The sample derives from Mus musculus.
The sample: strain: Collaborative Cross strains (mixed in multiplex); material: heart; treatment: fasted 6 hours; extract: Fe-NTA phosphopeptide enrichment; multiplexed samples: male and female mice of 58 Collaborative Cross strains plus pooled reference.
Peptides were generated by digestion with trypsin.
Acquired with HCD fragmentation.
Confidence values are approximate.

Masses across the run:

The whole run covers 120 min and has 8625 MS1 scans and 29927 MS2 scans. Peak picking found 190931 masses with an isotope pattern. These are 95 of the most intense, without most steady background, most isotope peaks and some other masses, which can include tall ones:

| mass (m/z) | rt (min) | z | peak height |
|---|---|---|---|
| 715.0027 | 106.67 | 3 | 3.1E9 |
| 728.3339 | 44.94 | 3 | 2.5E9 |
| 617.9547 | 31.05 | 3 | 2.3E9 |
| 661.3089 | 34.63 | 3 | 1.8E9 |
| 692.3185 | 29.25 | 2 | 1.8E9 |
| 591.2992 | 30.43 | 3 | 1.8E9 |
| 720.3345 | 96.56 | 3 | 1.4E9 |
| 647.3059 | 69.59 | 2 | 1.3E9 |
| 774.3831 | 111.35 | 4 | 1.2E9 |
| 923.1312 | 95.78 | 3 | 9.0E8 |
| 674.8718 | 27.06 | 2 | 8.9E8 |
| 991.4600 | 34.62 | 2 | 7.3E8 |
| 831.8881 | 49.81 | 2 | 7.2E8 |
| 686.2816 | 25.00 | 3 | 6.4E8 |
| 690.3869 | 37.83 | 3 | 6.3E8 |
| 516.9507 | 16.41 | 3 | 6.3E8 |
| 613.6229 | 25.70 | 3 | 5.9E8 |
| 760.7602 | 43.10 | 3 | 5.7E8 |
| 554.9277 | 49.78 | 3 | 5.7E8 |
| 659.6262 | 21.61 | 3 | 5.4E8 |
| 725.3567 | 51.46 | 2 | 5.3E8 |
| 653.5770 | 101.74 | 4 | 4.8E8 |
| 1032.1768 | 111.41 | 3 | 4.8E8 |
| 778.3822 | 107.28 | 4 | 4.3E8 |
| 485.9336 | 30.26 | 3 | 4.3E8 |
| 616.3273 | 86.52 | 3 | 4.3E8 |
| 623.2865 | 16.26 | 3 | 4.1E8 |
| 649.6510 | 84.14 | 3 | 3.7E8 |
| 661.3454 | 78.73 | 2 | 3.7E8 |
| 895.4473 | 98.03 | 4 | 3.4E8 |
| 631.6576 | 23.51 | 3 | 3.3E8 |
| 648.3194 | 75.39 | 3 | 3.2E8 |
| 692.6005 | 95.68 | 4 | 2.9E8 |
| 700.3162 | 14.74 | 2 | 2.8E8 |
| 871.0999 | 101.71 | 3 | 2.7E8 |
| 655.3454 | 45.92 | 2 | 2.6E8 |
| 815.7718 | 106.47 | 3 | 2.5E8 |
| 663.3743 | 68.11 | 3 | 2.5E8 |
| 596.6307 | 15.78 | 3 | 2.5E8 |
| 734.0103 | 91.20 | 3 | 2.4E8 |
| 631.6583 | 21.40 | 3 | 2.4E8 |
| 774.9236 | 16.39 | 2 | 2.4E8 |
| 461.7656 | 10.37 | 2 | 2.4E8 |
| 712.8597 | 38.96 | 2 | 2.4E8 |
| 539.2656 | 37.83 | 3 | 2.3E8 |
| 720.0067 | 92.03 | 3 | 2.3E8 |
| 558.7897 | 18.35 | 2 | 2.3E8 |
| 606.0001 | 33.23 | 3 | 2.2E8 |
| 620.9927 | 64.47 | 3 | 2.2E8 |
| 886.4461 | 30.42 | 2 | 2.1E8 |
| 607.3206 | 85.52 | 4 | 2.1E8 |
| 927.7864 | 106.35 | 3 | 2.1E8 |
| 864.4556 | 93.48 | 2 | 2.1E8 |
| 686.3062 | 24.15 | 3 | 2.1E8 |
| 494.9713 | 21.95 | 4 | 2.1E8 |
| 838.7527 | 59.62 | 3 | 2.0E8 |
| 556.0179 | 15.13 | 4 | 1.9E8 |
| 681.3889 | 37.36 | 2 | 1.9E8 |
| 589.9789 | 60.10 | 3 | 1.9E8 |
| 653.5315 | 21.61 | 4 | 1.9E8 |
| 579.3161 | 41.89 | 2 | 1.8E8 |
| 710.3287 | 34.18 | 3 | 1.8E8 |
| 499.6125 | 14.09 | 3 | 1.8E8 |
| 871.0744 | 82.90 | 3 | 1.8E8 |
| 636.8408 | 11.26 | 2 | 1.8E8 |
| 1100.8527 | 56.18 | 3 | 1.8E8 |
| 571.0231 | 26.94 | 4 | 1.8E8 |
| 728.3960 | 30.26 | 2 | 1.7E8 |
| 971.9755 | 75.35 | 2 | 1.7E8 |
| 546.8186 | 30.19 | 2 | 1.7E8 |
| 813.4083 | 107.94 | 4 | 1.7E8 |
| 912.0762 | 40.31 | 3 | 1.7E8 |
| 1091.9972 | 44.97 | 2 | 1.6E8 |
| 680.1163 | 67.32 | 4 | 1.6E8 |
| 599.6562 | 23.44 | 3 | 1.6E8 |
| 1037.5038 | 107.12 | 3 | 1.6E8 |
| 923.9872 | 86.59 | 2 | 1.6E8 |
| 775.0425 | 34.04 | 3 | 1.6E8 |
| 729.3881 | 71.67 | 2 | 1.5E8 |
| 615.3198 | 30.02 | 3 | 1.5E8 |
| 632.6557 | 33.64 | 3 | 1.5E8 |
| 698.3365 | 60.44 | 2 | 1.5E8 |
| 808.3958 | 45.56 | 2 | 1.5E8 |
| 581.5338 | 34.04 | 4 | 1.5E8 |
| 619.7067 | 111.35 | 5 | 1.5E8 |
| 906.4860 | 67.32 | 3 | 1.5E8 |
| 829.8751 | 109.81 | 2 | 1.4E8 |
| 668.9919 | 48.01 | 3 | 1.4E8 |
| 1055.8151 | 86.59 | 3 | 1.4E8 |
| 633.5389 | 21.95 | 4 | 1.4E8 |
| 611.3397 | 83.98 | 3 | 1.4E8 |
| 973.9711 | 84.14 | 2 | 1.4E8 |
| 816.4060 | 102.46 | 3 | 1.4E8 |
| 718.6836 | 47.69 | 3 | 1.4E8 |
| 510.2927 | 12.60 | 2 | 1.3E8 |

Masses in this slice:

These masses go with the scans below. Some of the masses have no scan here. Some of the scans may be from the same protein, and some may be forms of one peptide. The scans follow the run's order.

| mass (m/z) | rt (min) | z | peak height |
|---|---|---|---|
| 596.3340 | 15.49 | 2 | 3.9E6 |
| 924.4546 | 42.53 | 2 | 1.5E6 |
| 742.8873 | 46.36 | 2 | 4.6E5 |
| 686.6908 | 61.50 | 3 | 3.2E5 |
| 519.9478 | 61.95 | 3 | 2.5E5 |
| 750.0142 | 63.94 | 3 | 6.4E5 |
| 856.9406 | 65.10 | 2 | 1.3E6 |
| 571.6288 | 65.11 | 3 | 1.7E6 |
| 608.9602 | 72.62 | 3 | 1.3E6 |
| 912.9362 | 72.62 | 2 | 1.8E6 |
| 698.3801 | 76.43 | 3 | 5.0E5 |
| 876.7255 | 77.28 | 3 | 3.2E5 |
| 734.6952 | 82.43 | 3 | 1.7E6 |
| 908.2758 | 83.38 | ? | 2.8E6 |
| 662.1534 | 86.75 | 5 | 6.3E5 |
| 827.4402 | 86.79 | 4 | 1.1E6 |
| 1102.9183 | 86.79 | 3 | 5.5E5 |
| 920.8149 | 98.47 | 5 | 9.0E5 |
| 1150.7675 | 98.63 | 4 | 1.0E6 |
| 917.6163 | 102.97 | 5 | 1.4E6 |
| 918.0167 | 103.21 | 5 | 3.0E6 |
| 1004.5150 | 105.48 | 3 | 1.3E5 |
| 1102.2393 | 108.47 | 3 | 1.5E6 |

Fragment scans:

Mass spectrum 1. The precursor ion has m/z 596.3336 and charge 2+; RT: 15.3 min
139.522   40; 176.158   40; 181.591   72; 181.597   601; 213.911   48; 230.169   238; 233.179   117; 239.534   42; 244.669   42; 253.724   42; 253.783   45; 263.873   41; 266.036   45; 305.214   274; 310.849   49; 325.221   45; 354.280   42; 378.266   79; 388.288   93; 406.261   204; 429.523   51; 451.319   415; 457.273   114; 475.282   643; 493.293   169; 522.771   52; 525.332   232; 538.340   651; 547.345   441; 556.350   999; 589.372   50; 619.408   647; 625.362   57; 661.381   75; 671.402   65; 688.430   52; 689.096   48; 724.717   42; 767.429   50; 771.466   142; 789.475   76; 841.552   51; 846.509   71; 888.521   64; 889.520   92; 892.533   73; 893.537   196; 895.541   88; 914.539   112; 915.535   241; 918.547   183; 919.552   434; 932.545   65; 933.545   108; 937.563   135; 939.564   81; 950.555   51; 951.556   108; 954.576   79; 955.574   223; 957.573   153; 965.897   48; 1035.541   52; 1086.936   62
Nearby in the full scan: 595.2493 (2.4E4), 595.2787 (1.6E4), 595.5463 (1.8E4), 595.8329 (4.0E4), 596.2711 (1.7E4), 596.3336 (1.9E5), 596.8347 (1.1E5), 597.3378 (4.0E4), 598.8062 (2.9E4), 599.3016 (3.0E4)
Proposed sequence: unidentified

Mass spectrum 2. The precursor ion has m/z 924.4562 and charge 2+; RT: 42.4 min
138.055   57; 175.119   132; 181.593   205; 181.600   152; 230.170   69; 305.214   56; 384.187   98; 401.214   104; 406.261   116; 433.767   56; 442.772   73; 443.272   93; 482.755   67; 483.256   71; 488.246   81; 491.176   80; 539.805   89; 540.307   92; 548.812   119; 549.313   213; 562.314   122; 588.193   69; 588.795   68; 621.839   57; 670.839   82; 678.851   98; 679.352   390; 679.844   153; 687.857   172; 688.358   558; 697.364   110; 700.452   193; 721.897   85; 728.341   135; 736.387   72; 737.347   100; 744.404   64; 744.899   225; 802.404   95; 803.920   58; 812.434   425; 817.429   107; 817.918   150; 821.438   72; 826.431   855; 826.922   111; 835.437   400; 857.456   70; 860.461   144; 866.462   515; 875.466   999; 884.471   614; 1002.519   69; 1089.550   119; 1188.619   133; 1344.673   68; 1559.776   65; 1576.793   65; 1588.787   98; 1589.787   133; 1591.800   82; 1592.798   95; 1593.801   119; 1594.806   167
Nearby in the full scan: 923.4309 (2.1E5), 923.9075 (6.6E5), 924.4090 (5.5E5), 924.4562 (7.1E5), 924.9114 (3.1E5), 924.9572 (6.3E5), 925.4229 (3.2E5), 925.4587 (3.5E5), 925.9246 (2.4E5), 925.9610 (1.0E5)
Proposed sequence: [TMTpro]-TSS[Phospho]VSSISQVSPER
Match probability: 0.65
Runners-up: [TMTpro]-TS[Phospho]SVSSISQVSPER (0.35)
From: Phosphatidylinositol 4-kinase alpha (Pi4ka, E9Q3L2)
Annotation (first sequence): y(1) (175.119); intact tag (305.214); y(3)-NH3 (384.187); y(3) (401.214); b(1) (406.261); y(4) (488.246); b(3)-H3PO4 (562.314); y(6)-H2O (697.364); y(7) (802.404); p-H3PO4²⁺ (875.466); y(9) (1002.519); y(10) (1089.550); y(11) (1188.619); y(13)-H3PO4 (1344.673)

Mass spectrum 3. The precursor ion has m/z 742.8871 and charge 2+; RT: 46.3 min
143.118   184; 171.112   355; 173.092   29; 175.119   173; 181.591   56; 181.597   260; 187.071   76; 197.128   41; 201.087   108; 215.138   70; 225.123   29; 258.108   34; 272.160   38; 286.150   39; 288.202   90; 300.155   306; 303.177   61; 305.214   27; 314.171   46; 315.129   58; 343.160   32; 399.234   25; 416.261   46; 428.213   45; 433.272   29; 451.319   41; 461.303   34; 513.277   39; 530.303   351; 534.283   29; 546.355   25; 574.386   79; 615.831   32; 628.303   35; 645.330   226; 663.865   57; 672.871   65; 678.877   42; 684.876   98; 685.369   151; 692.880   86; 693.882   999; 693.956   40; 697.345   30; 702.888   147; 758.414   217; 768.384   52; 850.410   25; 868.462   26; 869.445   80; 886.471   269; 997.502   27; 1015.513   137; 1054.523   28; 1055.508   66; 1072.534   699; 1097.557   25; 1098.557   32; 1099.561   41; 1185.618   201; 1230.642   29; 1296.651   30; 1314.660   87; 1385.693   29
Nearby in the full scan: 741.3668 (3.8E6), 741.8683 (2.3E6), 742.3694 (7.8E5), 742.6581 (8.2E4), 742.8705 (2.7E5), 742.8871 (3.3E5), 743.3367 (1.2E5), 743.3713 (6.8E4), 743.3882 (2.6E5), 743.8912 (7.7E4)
Proposed sequence: not identified

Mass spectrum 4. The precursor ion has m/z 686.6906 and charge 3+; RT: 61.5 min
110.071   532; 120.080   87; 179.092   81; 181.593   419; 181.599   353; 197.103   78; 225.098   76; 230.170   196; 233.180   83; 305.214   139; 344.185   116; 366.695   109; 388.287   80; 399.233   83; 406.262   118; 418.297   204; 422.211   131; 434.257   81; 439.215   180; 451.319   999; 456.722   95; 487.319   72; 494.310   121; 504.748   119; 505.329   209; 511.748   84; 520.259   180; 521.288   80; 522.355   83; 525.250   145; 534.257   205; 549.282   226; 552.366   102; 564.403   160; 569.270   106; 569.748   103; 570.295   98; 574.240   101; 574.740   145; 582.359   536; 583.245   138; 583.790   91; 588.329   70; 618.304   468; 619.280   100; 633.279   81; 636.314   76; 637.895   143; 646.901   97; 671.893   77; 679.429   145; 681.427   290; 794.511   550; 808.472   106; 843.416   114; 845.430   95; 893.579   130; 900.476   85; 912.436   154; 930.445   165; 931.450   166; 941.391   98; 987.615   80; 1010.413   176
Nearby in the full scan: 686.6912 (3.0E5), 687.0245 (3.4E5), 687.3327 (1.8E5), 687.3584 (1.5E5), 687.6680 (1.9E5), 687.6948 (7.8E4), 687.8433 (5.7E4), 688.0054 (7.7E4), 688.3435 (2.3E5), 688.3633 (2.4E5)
Proposed sequence: [TMTpro]-EDS[Phospho]PQSHVLVMK[TMTpro]
Match probability: 0.99
Runners-up: none
From: Sodium/potassium-transporting ATPase subunit alpha-2 (Atp1a2, Q6PIE5)
Annotation: H immonium (110.071); internal SH-CO (197.103); internal SH (225.098); intact tag (305.214); a(1) (406.262); b(1) (434.257); y(1) (451.319); a(2) (521.288); b(7)-H3PO4²⁺ (534.257); b(2) (549.282); b(7)-H2O²⁺ (574.240); y(2) (582.359); b(7)²⁺ (583.245); b(8)-H3PO4²⁺ (583.790); b(3)-H3PO4 (618.304); y(9)²⁺ (671.893); y(3) (681.427); y(4) (794.511); b(5)-H3PO4 (843.416); y(5) (893.579); b(6)-H3PO4 (930.445); b(6)-H3PO4 isotope (931.450); b(5) (941.391); b(6)-H2O (1010.413)

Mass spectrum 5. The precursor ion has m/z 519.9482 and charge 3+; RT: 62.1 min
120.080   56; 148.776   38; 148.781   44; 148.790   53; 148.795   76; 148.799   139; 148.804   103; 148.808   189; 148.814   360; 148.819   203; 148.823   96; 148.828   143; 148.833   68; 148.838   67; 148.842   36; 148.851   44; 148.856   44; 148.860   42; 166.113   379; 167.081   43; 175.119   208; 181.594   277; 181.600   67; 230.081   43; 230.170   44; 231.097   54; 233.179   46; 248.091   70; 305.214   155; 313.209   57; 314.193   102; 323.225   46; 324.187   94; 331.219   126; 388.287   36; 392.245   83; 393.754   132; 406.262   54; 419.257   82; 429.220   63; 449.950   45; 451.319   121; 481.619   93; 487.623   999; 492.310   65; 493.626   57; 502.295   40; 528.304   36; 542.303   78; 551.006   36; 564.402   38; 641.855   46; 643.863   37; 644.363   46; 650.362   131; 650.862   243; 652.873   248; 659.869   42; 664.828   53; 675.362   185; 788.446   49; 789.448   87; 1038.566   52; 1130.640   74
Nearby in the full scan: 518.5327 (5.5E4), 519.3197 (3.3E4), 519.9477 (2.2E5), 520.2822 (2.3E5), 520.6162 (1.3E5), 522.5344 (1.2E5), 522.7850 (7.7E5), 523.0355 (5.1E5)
Proposed sequence: not identified

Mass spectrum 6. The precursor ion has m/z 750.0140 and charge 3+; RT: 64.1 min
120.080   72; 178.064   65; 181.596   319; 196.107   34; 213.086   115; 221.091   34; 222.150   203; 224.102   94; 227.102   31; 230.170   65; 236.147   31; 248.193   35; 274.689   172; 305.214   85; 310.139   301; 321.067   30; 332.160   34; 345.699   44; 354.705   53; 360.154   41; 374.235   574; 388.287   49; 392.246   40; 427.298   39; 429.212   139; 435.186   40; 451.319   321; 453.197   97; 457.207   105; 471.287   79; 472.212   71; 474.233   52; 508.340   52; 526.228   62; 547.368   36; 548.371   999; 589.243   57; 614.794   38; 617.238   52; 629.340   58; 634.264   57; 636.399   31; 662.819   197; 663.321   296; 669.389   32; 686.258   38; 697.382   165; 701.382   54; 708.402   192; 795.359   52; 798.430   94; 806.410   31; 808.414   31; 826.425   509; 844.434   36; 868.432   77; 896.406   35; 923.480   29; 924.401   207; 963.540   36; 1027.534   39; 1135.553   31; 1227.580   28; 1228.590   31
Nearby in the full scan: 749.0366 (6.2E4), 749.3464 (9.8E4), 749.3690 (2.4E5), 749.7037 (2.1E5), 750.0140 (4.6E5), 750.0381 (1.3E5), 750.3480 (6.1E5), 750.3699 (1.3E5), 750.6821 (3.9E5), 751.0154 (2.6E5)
Proposed sequence: [TMTpro]-S[Phospho]PPEEPPDFC[Carbamidomethyl]C[Carbamidomethyl]PK[TMTpro]
Match probability: 0.99
Runners-up: none
From: NF-kappa-B essential modulator (Ikbkg, O88522)
Annotation: F immonium (120.080); internal PD (213.086); internal PE (227.102); y(2)²⁺ (274.689); intact tag (305.214); internal PPD (310.139); internal C[Carbamidomethyl]C[Carbamidomethyl] (321.067); y(3)²⁺ (354.705); internal PDF (360.154); y(1) (451.319); internal PPEE (453.197); internal PPDF (457.207); b(2)-H3PO4 (471.287); b(1) (472.212); y(2) (548.371); internal PPDFC[Carbamidomethyl] (617.238); y(8)²⁺ (662.819); y(8)²⁺ isotope (663.321); b(4)-H3PO4 (697.382); y(3) (708.402); b(4) (795.359); b(5)-H3PO4 (826.425); y(4) (868.432); a(5) (896.406); b(6)-H3PO4 (923.480); b(5) (924.401); b(8)-H3PO4 (1135.553); y(7) (1227.580); y(7) isotope (1228.590)

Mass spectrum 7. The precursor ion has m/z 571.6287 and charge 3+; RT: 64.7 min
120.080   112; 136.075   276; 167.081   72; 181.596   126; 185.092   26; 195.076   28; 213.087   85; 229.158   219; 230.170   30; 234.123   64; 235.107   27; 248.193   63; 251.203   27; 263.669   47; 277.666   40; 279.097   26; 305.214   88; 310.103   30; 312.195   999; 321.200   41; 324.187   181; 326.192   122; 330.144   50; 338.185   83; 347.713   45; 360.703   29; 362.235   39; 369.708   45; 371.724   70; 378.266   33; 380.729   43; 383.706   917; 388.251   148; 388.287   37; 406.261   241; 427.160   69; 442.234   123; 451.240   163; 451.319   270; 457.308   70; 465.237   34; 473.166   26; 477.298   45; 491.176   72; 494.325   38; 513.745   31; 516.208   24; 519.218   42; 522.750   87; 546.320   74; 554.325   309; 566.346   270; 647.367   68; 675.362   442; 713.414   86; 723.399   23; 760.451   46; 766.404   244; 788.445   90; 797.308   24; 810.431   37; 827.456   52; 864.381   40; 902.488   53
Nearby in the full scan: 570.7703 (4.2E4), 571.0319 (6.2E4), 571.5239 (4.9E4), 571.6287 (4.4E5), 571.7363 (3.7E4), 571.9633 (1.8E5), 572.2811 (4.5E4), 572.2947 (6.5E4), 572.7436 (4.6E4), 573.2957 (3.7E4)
Proposed sequence: [TMTpro]-TAS[Phospho]EINFDK[TMTpro]
Match probability: 0.99
Runners-up: none
From: Mitogen-activated protein kinase kinase kinase kinase 5 (Map4k5, Q8BPM2)
Annotation: F immonium (120.080); intact tag (305.214); a(1) (378.266); b(1) (406.261); y(1) (451.319); b(2) (477.298); b(3)-H3PO4 (546.320); y(2) (566.346); b(4)-H3PO4 (675.362); y(3) (713.414); b(5)-H3PO4 (788.445); y(4)-NH3 (810.431); y(4) (827.456); b(6)-H3PO4 (902.488)

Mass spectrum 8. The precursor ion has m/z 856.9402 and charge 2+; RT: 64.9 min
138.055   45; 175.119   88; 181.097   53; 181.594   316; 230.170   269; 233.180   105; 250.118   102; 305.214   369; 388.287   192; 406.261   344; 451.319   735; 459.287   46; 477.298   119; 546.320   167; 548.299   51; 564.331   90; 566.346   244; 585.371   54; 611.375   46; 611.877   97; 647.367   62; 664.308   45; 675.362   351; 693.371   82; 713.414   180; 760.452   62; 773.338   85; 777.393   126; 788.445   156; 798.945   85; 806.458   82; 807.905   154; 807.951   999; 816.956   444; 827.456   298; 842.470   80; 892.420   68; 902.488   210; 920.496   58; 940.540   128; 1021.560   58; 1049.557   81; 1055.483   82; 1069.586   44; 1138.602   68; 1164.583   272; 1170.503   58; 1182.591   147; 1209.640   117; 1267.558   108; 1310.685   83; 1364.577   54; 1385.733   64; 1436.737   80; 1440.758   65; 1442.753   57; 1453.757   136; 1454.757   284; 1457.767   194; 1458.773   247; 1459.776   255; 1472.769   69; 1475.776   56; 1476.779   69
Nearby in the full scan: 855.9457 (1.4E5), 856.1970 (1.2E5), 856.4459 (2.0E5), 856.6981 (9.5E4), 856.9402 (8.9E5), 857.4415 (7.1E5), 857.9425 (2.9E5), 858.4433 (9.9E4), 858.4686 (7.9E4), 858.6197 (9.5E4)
The same neutral mass as scan 7, at another charge and at about the same time. Shared peaks include scan 7's b(1), b(2), y(1), y(2), y(3) and y(4).
Proposed sequence: [TMTpro]-TAS[Phospho]EINFDK[TMTpro]
Match probability: 0.99
Runners-up: none
From: Mitogen-activated protein kinase kinase kinase kinase 5 (Map4k5, Q8BPM2)
Annotation: intact tag (305.214); b(1) (406.261); y(1) (451.319); b(2)-H2O (459.287); b(2) (477.298); b(3)-H3PO4 (546.320); y(2) (566.346); b(4)-H3PO4 (675.362); y(3) (713.414); b(4) (773.338); b(5)-H3PO4 (788.445); p-H3PO4²⁺ (807.951); y(4) (827.456); b(6)-H3PO4 (902.488); y(5) (940.540); b(7)-H3PO4 (1049.557); y(6) (1069.586); y(7)-H3PO4 (1138.602); b(8)-H3PO4 (1164.583); y(8)-H3PO4 (1209.640)

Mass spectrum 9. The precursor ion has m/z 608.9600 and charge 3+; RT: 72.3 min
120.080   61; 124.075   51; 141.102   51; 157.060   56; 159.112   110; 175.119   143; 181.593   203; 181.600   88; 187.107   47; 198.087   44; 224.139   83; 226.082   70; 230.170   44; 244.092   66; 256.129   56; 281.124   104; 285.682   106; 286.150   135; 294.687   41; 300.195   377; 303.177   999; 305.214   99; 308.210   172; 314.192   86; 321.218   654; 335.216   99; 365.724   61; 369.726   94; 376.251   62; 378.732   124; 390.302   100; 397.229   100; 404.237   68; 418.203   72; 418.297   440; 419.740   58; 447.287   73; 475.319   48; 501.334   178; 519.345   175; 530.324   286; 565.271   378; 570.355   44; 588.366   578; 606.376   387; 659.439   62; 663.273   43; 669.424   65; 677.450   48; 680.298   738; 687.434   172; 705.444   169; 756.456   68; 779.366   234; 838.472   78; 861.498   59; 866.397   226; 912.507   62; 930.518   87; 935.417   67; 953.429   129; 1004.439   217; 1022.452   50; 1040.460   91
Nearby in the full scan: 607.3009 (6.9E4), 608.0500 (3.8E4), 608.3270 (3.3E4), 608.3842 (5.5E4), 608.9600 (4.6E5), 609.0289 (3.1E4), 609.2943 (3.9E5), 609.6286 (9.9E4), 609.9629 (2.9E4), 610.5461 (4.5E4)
Proposed sequence: [TMTpro]-LTSVS[Phospho]SSVDFDQR
Match probability: 0.85
Runners-up: [TMTpro]-LTSVSS[Phospho]SVDFDQR (0.05); [TMTpro]-LTS[Phospho]VSSSVDFDQR (0.05)
From: Mechanosensitive cation channel TMEM63B (Tmem63b, Q3TWI9)
Annotation (first sequence): F immonium (120.080); internal SV-CO (159.112); y(1) (175.119); internal SV (187.107); internal DQ (244.092); y(2)-NH3 (286.150); y(2) (303.177); intact tag (305.214); a(1) (390.302); y(3) (418.203); b(1) (418.297); b(2)-H2O (501.334); b(2) (519.345); y(4) (565.271); b(3)-H2O (588.366); b(3) (606.376); y(5)-NH3 (663.273); a(4) (677.450); y(5) (680.298); b(4)-H2O (687.434); b(4) (705.444); y(6) (779.366); b(6)-H3PO4 (861.498); y(7) (866.397); y(8)-H2O (935.417); y(8) (953.429); y(9)-H3PO4 (1022.452)

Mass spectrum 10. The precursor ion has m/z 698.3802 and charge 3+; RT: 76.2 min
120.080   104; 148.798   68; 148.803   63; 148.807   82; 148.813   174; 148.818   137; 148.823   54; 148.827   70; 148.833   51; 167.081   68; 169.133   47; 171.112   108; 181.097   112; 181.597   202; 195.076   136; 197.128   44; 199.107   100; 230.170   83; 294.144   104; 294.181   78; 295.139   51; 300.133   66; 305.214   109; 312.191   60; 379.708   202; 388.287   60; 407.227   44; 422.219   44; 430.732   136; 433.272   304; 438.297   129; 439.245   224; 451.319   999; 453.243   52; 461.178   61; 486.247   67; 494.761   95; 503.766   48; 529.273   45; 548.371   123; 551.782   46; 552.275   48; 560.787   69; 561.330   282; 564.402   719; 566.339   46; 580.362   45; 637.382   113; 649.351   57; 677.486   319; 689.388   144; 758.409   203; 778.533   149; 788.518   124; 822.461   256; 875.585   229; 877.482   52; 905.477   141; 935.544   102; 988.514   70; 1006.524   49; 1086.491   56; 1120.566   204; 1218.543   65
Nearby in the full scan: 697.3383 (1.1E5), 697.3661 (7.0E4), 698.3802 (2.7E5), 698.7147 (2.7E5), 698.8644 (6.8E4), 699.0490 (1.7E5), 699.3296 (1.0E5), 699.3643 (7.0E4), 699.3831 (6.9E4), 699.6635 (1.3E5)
Proposed sequence: [TMTpro]-QQQS[Phospho]FTNPTLIK[TMTpro]
Match probability: 0.99
Runners-up: none
From: Peroxisomal membrane protein PEX13 (Pex13, Q9D0K1)
Annotation: F immonium (120.080); internal PT-CO (171.112); internal PT-H2O (181.097); internal PT (199.107); internal PTL-H2O (294.181); intact tag (305.214); internal PTL (312.191); b(1) (433.272); y(5)²⁺ (438.297); y(1) (451.319); b(2) (561.330); y(2) (564.402); y(3) (677.486); b(3) (689.388); b(4)-H3PO4 (758.409); y(4) (778.533); y(5) (875.585); b(5)-H3PO4 (905.477); b(6)-H3PO4 (1006.524); b(6)-H2O (1086.491); b(7)-H3PO4 (1120.566); b(7) (1218.543)

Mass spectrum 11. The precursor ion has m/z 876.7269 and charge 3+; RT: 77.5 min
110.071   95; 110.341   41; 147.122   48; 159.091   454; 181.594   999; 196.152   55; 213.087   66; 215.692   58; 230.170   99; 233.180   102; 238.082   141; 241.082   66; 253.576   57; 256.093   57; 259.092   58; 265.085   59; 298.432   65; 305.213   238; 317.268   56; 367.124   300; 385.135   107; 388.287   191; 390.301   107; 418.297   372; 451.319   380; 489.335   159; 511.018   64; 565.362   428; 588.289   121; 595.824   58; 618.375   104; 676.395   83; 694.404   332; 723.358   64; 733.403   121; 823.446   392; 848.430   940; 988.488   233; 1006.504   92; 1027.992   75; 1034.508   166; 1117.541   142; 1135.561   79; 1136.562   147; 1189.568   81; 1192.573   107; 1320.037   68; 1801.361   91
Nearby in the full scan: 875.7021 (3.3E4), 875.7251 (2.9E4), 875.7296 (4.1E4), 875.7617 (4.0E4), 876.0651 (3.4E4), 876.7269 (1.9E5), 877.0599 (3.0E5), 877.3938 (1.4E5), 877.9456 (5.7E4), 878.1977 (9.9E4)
Proposed sequence: [TMTpro]-LAEDDWTGMES[Phospho]GEEENK[TMTpro]
Match probability: 0.99
Runners-up: none
From: Snurportin-1 (Snupn, Q80W37)
Annotation: W immonium (159.091); internal EE-H2O (241.082); internal EE (259.092); intact tag (305.213); a(1) (390.301); b(1) (418.297); y(1) (451.319); b(2) (489.335); y(2) (565.362); b(3) (618.375); y(3)-H2O (676.395); y(3) (694.404); b(4) (733.403); y(4) (823.446); b(5) (848.430); b(6) (1034.508); b(7)-H2O (1117.541); b(7) (1135.561); b(8) (1192.573)

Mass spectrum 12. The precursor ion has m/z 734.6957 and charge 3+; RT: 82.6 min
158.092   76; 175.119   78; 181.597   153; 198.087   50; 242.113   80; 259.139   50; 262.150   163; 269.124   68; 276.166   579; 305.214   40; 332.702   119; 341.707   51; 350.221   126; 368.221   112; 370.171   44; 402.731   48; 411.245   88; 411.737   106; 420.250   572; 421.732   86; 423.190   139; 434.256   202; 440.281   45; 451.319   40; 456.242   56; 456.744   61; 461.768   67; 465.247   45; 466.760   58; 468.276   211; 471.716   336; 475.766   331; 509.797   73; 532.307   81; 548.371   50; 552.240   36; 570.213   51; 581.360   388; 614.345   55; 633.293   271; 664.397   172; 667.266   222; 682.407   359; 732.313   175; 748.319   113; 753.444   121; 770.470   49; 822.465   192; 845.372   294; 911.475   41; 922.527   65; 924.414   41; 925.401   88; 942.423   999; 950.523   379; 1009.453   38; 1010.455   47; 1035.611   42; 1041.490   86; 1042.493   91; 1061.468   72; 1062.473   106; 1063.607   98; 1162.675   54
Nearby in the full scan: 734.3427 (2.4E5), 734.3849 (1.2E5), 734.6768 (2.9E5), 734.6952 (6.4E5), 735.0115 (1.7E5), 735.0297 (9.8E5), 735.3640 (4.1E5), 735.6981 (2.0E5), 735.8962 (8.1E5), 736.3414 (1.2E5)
Proposed sequence: [TMTpro]-YLTAS[Phospho]QLVPPDNQDTR
Match probability: 0.99
Runners-up: none
From: Phosphatidylinositol 4-kinase alpha (Pi4ka, E9Q3L2)
Annotation: y(1)-NH3 (158.092); y(1) (175.119); y(2)-NH3 (259.139); y(2) (276.166); intact tag (305.214); y(7)²⁺ (423.190); a(1) (440.281); b(1) (468.276); y(8)²⁺ (471.716); internal PPDNQ (552.240); internal PDNQD (570.213); b(2) (581.360); y(5) (633.293); b(3)-H2O (664.397); internal PPDNQD (667.266); b(3) (682.407); y(6) (748.319); b(4) (753.444); b(5)-H3PO4 (822.465); y(7) (845.372); y(8)-H2O (924.414); y(8)-NH3 (925.401); y(8) (942.423); b(6)-H3PO4 (950.523); y(9) (1041.490); y(9) isotope (1042.493); b(7)-H3PO4 (1063.607); b(8)-H3PO4 (1162.675)

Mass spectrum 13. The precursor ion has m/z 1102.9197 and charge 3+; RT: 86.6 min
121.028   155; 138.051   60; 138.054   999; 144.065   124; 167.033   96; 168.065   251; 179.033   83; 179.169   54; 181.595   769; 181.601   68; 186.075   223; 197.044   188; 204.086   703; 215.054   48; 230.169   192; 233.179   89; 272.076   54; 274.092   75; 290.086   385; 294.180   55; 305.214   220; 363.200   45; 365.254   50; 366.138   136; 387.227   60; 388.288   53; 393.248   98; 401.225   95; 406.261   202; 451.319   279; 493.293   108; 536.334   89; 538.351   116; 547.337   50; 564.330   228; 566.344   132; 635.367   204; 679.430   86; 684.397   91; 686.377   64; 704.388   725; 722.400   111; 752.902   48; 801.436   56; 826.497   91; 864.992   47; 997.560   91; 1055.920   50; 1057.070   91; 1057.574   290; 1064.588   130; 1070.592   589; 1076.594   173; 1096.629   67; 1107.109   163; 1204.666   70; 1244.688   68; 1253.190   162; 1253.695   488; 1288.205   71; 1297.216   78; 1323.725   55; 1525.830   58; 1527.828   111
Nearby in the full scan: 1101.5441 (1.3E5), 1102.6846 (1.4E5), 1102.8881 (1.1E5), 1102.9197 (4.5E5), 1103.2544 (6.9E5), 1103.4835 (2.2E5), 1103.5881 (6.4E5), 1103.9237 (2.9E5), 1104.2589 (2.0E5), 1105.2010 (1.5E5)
Proposed sequence: [TMTpro]-TSAAS[Phospho]PPVVPSAEQPRPIVEEELSK[TMTpro]
Match probability: 0.90
Runners-up: none
From: Protein phosphatase inhibitor 2 (Ppp1r2, Q9DCL8)
Annotation: internal PPV (294.180); intact tag (305.214); internal PPVV (393.248); b(1) (406.261); y(1) (451.319); b(2) (493.293); a(3) (536.334); y(2) (538.351); b(3) (564.330); b(4) (635.367); b(5)-H3PO4 (704.388); b(6)-H3PO4 (801.436); y(12)²⁺ (864.992); b(8)-H3PO4 (997.560); y(16)²⁺ (1057.070); b(9)-H3PO4 (1096.629); y(19)²⁺ (1204.666); y(20)-NH3²⁺ (1244.688); y(20)²⁺ (1253.190)

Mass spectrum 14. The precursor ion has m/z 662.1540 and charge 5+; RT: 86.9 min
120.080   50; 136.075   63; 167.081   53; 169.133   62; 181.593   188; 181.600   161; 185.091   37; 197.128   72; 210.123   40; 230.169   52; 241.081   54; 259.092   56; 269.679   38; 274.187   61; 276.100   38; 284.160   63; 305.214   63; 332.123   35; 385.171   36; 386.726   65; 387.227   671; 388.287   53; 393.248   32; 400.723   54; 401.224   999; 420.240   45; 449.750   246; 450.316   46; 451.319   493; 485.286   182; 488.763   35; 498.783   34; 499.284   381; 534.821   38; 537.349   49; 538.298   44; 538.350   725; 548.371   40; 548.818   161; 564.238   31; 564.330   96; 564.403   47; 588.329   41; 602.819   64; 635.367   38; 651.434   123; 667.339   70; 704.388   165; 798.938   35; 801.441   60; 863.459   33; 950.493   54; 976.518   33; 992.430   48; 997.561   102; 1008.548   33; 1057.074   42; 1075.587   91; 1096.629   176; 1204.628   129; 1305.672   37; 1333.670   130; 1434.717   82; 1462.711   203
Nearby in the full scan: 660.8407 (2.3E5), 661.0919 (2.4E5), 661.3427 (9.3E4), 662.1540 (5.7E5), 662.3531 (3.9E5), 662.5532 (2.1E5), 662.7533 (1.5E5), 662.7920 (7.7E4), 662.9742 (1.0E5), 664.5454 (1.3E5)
Same neutral mass as scan 13, at another charge and at about the same time. Recurring here: scan 13's b(3), b(4), y(1), y(2) and y(16)²⁺.
Proposed sequence: [TMTpro]-TSAAS[Phospho]PPVVPSAEQPRPIVEEELSK[TMTpro]
Match probability: 0.90
Runners-up: none
From: Protein phosphatase inhibitor 2 (Ppp1r2, Q9DCL8)
Annotation: y(2)²⁺ (269.679); internal VPS (284.160); intact tag (305.214); internal PSAE (385.171); internal PPVV (393.248); y(1) (451.319); y(2) (538.350); b(3) (564.330); b(4) (635.367); y(3) (651.434); b(5)-H3PO4 (704.388); b(6)-H3PO4 (801.441); b(8)-H3PO4 (997.561); y(15)²⁺ (1008.548); y(16)²⁺ (1057.074); b(9)-H3PO4 (1096.629)

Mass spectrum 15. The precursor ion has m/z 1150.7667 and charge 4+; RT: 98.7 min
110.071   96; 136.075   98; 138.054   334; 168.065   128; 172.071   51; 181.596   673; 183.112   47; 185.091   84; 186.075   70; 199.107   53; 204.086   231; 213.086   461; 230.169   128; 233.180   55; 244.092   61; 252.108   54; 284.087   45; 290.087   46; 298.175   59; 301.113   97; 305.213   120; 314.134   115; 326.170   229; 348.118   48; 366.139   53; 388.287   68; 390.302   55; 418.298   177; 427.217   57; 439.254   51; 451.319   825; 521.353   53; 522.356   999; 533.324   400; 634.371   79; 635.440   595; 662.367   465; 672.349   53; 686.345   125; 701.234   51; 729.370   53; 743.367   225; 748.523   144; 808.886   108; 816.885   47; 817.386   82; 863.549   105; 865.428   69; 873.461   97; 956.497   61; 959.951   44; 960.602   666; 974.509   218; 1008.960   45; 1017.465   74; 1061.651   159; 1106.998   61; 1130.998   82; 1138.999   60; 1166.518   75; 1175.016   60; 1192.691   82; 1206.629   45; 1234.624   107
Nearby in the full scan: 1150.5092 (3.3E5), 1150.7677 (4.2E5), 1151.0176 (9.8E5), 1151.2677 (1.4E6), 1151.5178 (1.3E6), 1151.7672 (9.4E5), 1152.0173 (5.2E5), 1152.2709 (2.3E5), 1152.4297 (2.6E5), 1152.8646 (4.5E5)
Proposed sequence: [TMTpro]-IDEPNTPYHNMIGDDEDAYSDS[Phospho]EGNEVM[Oxidation]TPDILAK[TMTpro]
Match probability: 0.40
Runners-up: [TMTpro]-IDEPNTPYHNMIGDDEDAYS[Phospho]DSEGNEVM[Oxidation]TPDILAK[TMTpro] (0.30); [TMTpro]-IDEPNTPYHNMIGDDEDAY[Phospho]SDSEGNEVM[Oxidation]TPDILAK[TMTpro] (0.20)
From: Protein phosphatase inhibitor 2 (Ppp1r2, Q9DCL8)
Annotation (first sequence): H immonium (110.071); Y immonium (136.075); internal GN (172.071); internal PD-CO (185.091); internal TP (199.107); internal PD (213.086); internal NE (244.092); internal HN (252.108); internal EGN (301.113); intact tag (305.213); internal TPD (314.134); internal PDI (326.170); a(1) (390.302); b(1) (418.298); internal TPDI (427.217); internal PDIL (439.254); y(1) (451.319); y(2) (522.356); b(2) (533.324); a(3) (634.371); y(3) (635.440); b(3) (662.367); b(9)²⁺ (686.345); b(10)²⁺ (743.367); y(4) (748.523); b(11)²⁺ (808.886); y(5) (863.549); b(12)²⁺ (865.428); b(5) (873.461); b(6)-H2O (956.497); y(6) (960.602); b(6) (974.509); b(15)²⁺ (1008.960); y(7) (1061.651); b(17)²⁺ (1130.998); b(18)²⁺ (1166.518); a(8) (1206.629); b(8) (1234.624)

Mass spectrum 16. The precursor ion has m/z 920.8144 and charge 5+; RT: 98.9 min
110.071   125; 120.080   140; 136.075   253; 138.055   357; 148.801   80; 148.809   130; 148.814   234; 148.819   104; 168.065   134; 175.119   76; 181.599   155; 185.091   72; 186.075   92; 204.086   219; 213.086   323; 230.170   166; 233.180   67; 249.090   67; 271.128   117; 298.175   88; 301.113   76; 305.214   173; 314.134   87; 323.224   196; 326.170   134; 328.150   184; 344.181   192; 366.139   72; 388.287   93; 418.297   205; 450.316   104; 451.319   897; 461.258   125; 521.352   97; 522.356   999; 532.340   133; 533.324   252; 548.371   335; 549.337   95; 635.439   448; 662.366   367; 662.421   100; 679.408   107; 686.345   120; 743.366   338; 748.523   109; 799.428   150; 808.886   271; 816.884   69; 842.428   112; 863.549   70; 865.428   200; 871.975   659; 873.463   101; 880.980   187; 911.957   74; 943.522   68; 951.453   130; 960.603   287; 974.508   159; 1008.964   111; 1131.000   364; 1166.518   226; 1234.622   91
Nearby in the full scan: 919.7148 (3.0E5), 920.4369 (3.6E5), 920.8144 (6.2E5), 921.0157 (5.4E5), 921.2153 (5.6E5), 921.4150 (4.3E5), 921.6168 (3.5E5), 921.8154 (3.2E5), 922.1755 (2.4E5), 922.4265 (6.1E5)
Proposed sequence: [TMTpro]-IDEPNTPYHNMIGDDEDAYSDSEGNEVM[Oxidation]T[Phospho]PDILAK[TMTpro]
Match probability: 0.55
Runners-up: [TMTpro]-IDEPNTPYHNMIGDDEDAY[Phospho]SDSEGNEVM[Oxidation]TPDILAK[TMTpro] (0.15); [TMTpro]-IDEPNTPYHNMIGDDEDAYSDS[Phospho]EGNEVM[Oxidation]TPDILAK[TMTpro] (0.15); [TMTpro]-IDEPNTPYHNMIGDDEDAYS[Phospho]DSEGNEVM[Oxidation]TPDILAK[TMTpro] (0.10)
From: Protein phosphatase inhibitor 2 (Ppp1r2, Q9DCL8)
Annotation (first sequence): H immonium (110.071); Y immonium (136.075); internal PD-CO (185.091); internal PD (213.086); internal EGN (301.113); intact tag (305.214); internal PDI (326.170); b(1) (418.297); y(1) (451.319); y(2) (522.356); b(2) (533.324); y(3) (635.439); b(3) (662.366); b(9)²⁺ (686.345); b(10)²⁺ (743.366); y(4) (748.523); b(11)²⁺ (808.886); y(5) (863.549); b(12)²⁺ (865.428); b(5) (873.463); b(14)²⁺ (951.453); y(6) (960.603); b(6) (974.508); b(15)²⁺ (1008.964); b(17)²⁺ (1131.000); b(18)²⁺ (1166.518); b(8) (1234.622)

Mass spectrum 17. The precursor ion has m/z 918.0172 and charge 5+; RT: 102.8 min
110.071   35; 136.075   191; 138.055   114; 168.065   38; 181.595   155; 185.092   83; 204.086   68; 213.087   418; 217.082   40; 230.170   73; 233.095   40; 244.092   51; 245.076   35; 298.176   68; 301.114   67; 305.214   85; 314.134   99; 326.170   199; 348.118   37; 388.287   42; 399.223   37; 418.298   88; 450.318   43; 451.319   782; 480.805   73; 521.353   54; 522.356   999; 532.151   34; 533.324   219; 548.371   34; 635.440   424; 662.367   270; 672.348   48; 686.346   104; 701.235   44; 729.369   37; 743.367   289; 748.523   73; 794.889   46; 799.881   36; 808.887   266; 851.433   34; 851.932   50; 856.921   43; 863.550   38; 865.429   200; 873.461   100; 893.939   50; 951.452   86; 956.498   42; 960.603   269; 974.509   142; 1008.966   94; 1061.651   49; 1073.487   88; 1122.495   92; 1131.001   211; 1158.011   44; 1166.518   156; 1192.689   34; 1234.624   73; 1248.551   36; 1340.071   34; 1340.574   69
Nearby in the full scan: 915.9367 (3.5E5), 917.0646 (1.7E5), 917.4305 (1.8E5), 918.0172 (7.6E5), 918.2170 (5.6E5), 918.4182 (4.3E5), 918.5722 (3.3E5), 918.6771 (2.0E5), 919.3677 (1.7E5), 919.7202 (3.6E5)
Proposed sequence: [TMTpro]-IDEPNTPYHNMIGDDEDAYS[Phospho]DSEGNEVMTPDILAK[TMTpro] as its M+2 isotope
Match probability: 0.55
Runners-up: [TMTpro]-IDEPNTPYHNMIGDDEDAYSDS[Phospho]EGNEVMTPDILAK[TMTpro] as its M+2 isotope (0.25); [TMTpro]-IDEPNTPYHNMIGDDEDAY[Phospho]SDSEGNEVMTPDILAK[TMTpro] as its M+2 isotope (0.15)
From: Protein phosphatase inhibitor 2 (Ppp1r2, Q9DCL8)
Annotation (first sequence): H immonium (110.071); Y immonium (136.075); internal PD-CO (185.092); internal PD (213.087); internal SE (217.082); internal MT (233.095); internal NE (244.092); internal DE (245.076); internal EGN (301.114); intact tag (305.214); internal TPD (314.134); internal PDI (326.170); b(1) (418.298); y(1) (451.319); y(6)²⁺ (480.805); y(2) (522.356); b(2) (533.324); y(3) (635.440); b(3) (662.367); b(9)²⁺ (686.346); b(10)²⁺ (743.367); y(4) (748.523); b(11)-H2O²⁺ (799.881); b(11)²⁺ (808.887); b(12)-NH3²⁺ (856.921); y(5) (863.550); b(12)²⁺ (865.429); b(5) (873.461); b(13)²⁺ (893.939); b(14)²⁺ (951.452); b(6)-H2O (956.498); y(6) (960.603); b(6) (974.509); b(15)²⁺ (1008.966); y(7) (1061.651); b(16)²⁺ (1073.487); b(17)-NH3²⁺ (1122.495); b(17)²⁺ (1131.001); b(18)-NH3²⁺ (1158.011); b(18)²⁺ (1166.518); y(8) (1192.689); b(8) (1234.624); b(21)-H3PO4²⁺ (1340.071); b(21)-H3PO4²⁺ isotope (1340.574)

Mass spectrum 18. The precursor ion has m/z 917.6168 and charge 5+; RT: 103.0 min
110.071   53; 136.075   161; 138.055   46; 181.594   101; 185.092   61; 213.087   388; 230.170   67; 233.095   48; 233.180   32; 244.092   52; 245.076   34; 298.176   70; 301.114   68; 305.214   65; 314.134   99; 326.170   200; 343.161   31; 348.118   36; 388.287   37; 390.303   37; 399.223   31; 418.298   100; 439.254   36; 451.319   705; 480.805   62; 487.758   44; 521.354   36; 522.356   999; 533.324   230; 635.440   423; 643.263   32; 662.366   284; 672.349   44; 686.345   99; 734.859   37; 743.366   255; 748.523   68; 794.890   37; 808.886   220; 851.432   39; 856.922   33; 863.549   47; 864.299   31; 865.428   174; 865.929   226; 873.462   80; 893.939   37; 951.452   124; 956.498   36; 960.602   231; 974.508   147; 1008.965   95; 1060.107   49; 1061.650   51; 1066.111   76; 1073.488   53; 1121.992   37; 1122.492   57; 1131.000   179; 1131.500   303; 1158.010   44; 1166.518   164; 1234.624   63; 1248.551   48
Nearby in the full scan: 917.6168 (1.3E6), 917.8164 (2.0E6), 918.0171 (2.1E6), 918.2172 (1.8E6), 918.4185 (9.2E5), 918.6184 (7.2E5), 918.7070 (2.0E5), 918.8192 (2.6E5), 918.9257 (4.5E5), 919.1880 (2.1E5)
Proposed sequence: [TMTpro]-IDEPNTPYHNMIGDDEDAYSDS[Phospho]EGNEVMTPDILAK[TMTpro]
Match probability: 0.35
Runners-up: [TMTpro]-IDEPNTPYHNMIGDDEDAY[Phospho]SDSEGNEVMTPDILAK[TMTpro] (0.30); [TMTpro]-IDEPNTPYHNMIGDDEDAYS[Phospho]DSEGNEVMTPDILAK[TMTpro] (0.30)
From: Protein phosphatase inhibitor 2 (Ppp1r2, Q9DCL8)
Annotation (first sequence): H immonium (110.071); Y immonium (136.075); internal PD-CO (185.092); internal PD (213.087); internal MT (233.095); internal NE (244.092); internal DE (245.076); internal EGN (301.114); intact tag (305.214); internal TPD (314.134); internal PDI (326.170); internal NEV (343.161); a(1) (390.303); b(1) (418.298); internal PDIL (439.254); y(1) (451.319); y(6)²⁺ (480.805); y(2) (522.356); b(2) (533.324); y(3) (635.440); internal PYHNM (643.263); b(3) (662.366); b(9)²⁺ (686.345); b(10)-NH3²⁺ (734.859); b(10)²⁺ (743.366); y(4) (748.523); b(11)²⁺ (808.886); b(12)-NH3²⁺ (856.922); y(5) (863.549); b(12)²⁺ (865.428); b(12)²⁺ isotope (865.929); b(5) (873.462); b(13)²⁺ (893.939); b(14)²⁺ (951.452); b(6)-H2O (956.498); y(6) (960.602); b(6) (974.508); b(15)²⁺ (1008.965); y(7) (1061.650); b(16)²⁺ (1073.488); b(17)-H2O²⁺ (1121.992); b(17)-NH3²⁺ (1122.492); b(17)²⁺ (1131.000); b(17)²⁺ isotope (1131.500); b(18)-NH3²⁺ (1158.010); b(18)²⁺ (1166.518); b(8) (1234.624)

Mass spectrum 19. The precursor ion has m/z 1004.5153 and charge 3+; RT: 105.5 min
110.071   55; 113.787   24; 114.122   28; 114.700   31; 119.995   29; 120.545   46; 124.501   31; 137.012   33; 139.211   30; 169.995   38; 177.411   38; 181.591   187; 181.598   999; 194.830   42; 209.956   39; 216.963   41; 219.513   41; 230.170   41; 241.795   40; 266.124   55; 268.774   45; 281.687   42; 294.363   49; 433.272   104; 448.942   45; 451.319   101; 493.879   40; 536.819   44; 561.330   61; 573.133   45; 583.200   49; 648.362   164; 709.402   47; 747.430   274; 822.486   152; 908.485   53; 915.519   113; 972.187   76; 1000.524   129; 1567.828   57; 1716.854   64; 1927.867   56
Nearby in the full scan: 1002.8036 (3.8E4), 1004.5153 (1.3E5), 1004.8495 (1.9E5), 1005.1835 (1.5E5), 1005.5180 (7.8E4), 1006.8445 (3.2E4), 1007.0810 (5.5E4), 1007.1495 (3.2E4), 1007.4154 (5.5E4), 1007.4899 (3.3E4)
Proposed sequence: [TMTpro]-QQSVPAPSSFDS[Phospho]PVQHLLEEK[TMTpro]
Match probability: 0.55
Runners-up: [TMTpro]-QQSVPAPSS[Phospho]FDSPVQHLLEEK[TMTpro] (0.15); [TMTpro]-QQSVPAPS[Phospho]SFDSPVQHLLEEK[TMTpro] (0.15)
From: Ankyrin repeat domain-containing protein 11 (Ankrd11, E9Q4F7)
Annotation (first sequence): H immonium (110.071); b(1) (433.272); y(1) (451.319); y(6)²⁺ (536.819); b(2) (561.330); b(3) (648.362); y(3) (709.402); b(4) (747.430); y(4) (822.486); b(6) (915.519)

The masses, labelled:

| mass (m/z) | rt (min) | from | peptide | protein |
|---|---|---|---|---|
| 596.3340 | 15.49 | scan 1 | unlabelled | - |
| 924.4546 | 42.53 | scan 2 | [TMTpro]-TSS[Phospho]VSSISQVSPER (site uncertain) | Pi4ka |
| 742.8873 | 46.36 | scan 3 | unlabelled | - |
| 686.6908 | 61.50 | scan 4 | [TMTpro]-EDS[Phospho]PQSHVLVMK[TMTpro] | Atp1a2 |
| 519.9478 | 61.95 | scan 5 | unlabelled | - |
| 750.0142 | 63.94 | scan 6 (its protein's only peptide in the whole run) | [TMTpro]-S[Phospho]PPEEPPDFC[Carbamidomethyl]C[Carbamidomethyl]PK[TMTpro] | Ikbkg (rests on one peptide) |
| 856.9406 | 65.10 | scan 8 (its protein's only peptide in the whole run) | [TMTpro]-TAS[Phospho]EINFDK[TMTpro] | Map4k5 (rests on one peptide) |
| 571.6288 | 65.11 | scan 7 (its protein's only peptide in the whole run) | [TMTpro]-TAS[Phospho]EINFDK[TMTpro] | Map4k5 (rests on one peptide) |
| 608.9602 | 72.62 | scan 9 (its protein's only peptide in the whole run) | [TMTpro]-LTSVS[Phospho]SSVDFDQR (site uncertain) | Tmem63b (rests on one peptide) |
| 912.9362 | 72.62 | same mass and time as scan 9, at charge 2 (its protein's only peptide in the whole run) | [TMTpro]-LTSVS[Phospho]SSVDFDQR (site uncertain) | Tmem63b (rests on one peptide) |
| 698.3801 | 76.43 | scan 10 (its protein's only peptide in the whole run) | [TMTpro]-QQQS[Phospho]FTNPTLIK[TMTpro] | Pex13 (rests on one peptide) |
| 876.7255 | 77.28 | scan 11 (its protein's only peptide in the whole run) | [TMTpro]-LAEDDWTGMES[Phospho]GEEENK[TMTpro] | Snupn (rests on one peptide) |
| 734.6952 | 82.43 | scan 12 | [TMTpro]-YLTAS[Phospho]QLVPPDNQDTR | Pi4ka |
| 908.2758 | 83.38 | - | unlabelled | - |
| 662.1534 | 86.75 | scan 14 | [TMTpro]-TSAAS[Phospho]PPVVPSAEQPRPIVEEELSK[TMTpro] | Ppp1r2 |
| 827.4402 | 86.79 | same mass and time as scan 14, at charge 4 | [TMTpro]-TSAAS[Phospho]PPVVPSAEQPRPIVEEELSK[TMTpro] | Ppp1r2 |
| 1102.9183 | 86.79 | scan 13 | [TMTpro]-TSAAS[Phospho]PPVVPSAEQPRPIVEEELSK[TMTpro] | Ppp1r2 |
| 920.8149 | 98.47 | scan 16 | [TMTpro]-IDEPNTPYHNMIGDDEDAYSDSEGNEVM[Oxidation]T[Phospho]PDILAK[TMTpro] (site uncertain) | Ppp1r2 |
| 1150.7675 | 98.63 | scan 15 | [TMTpro]-IDEPNTPYHNMIGDDEDAYSDS[Phospho]EGNEVM[Oxidation]TPDILAK[TMTpro] (site uncertain) | Ppp1r2 |
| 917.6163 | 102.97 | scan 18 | [TMTpro]-IDEPNTPYHNMIGDDEDAYSDS[Phospho]EGNEVMTPDILAK[TMTpro] (site uncertain) | Ppp1r2 |
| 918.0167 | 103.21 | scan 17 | [TMTpro]-IDEPNTPYHNMIGDDEDAYS[Phospho]DSEGNEVMTPDILAK[TMTpro] as its M+2 isotope (site uncertain) | Ppp1r2 |
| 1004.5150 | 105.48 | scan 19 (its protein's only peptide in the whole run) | [TMTpro]-QQSVPAPSSFDS[Phospho]PVQHLLEEK[TMTpro] (site uncertain) | Ankrd11 (rests on one peptide) |
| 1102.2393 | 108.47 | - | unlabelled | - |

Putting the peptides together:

- Scans 2 and 12: 2 peptides of Phosphatidylinositol 4-kinase alpha (Pi4ka, E9Q3L2). These scans cover residues 258-271 and 1423-1438 of its 2105 residues.
- Scans 13, 14, 15, 16, 17 and 18: 2 peptides of Protein phosphatase inhibitor 2 (Ppp1r2, Q9DCL8). These scans cover residues 19-43 and 69-103 of its 206 residues.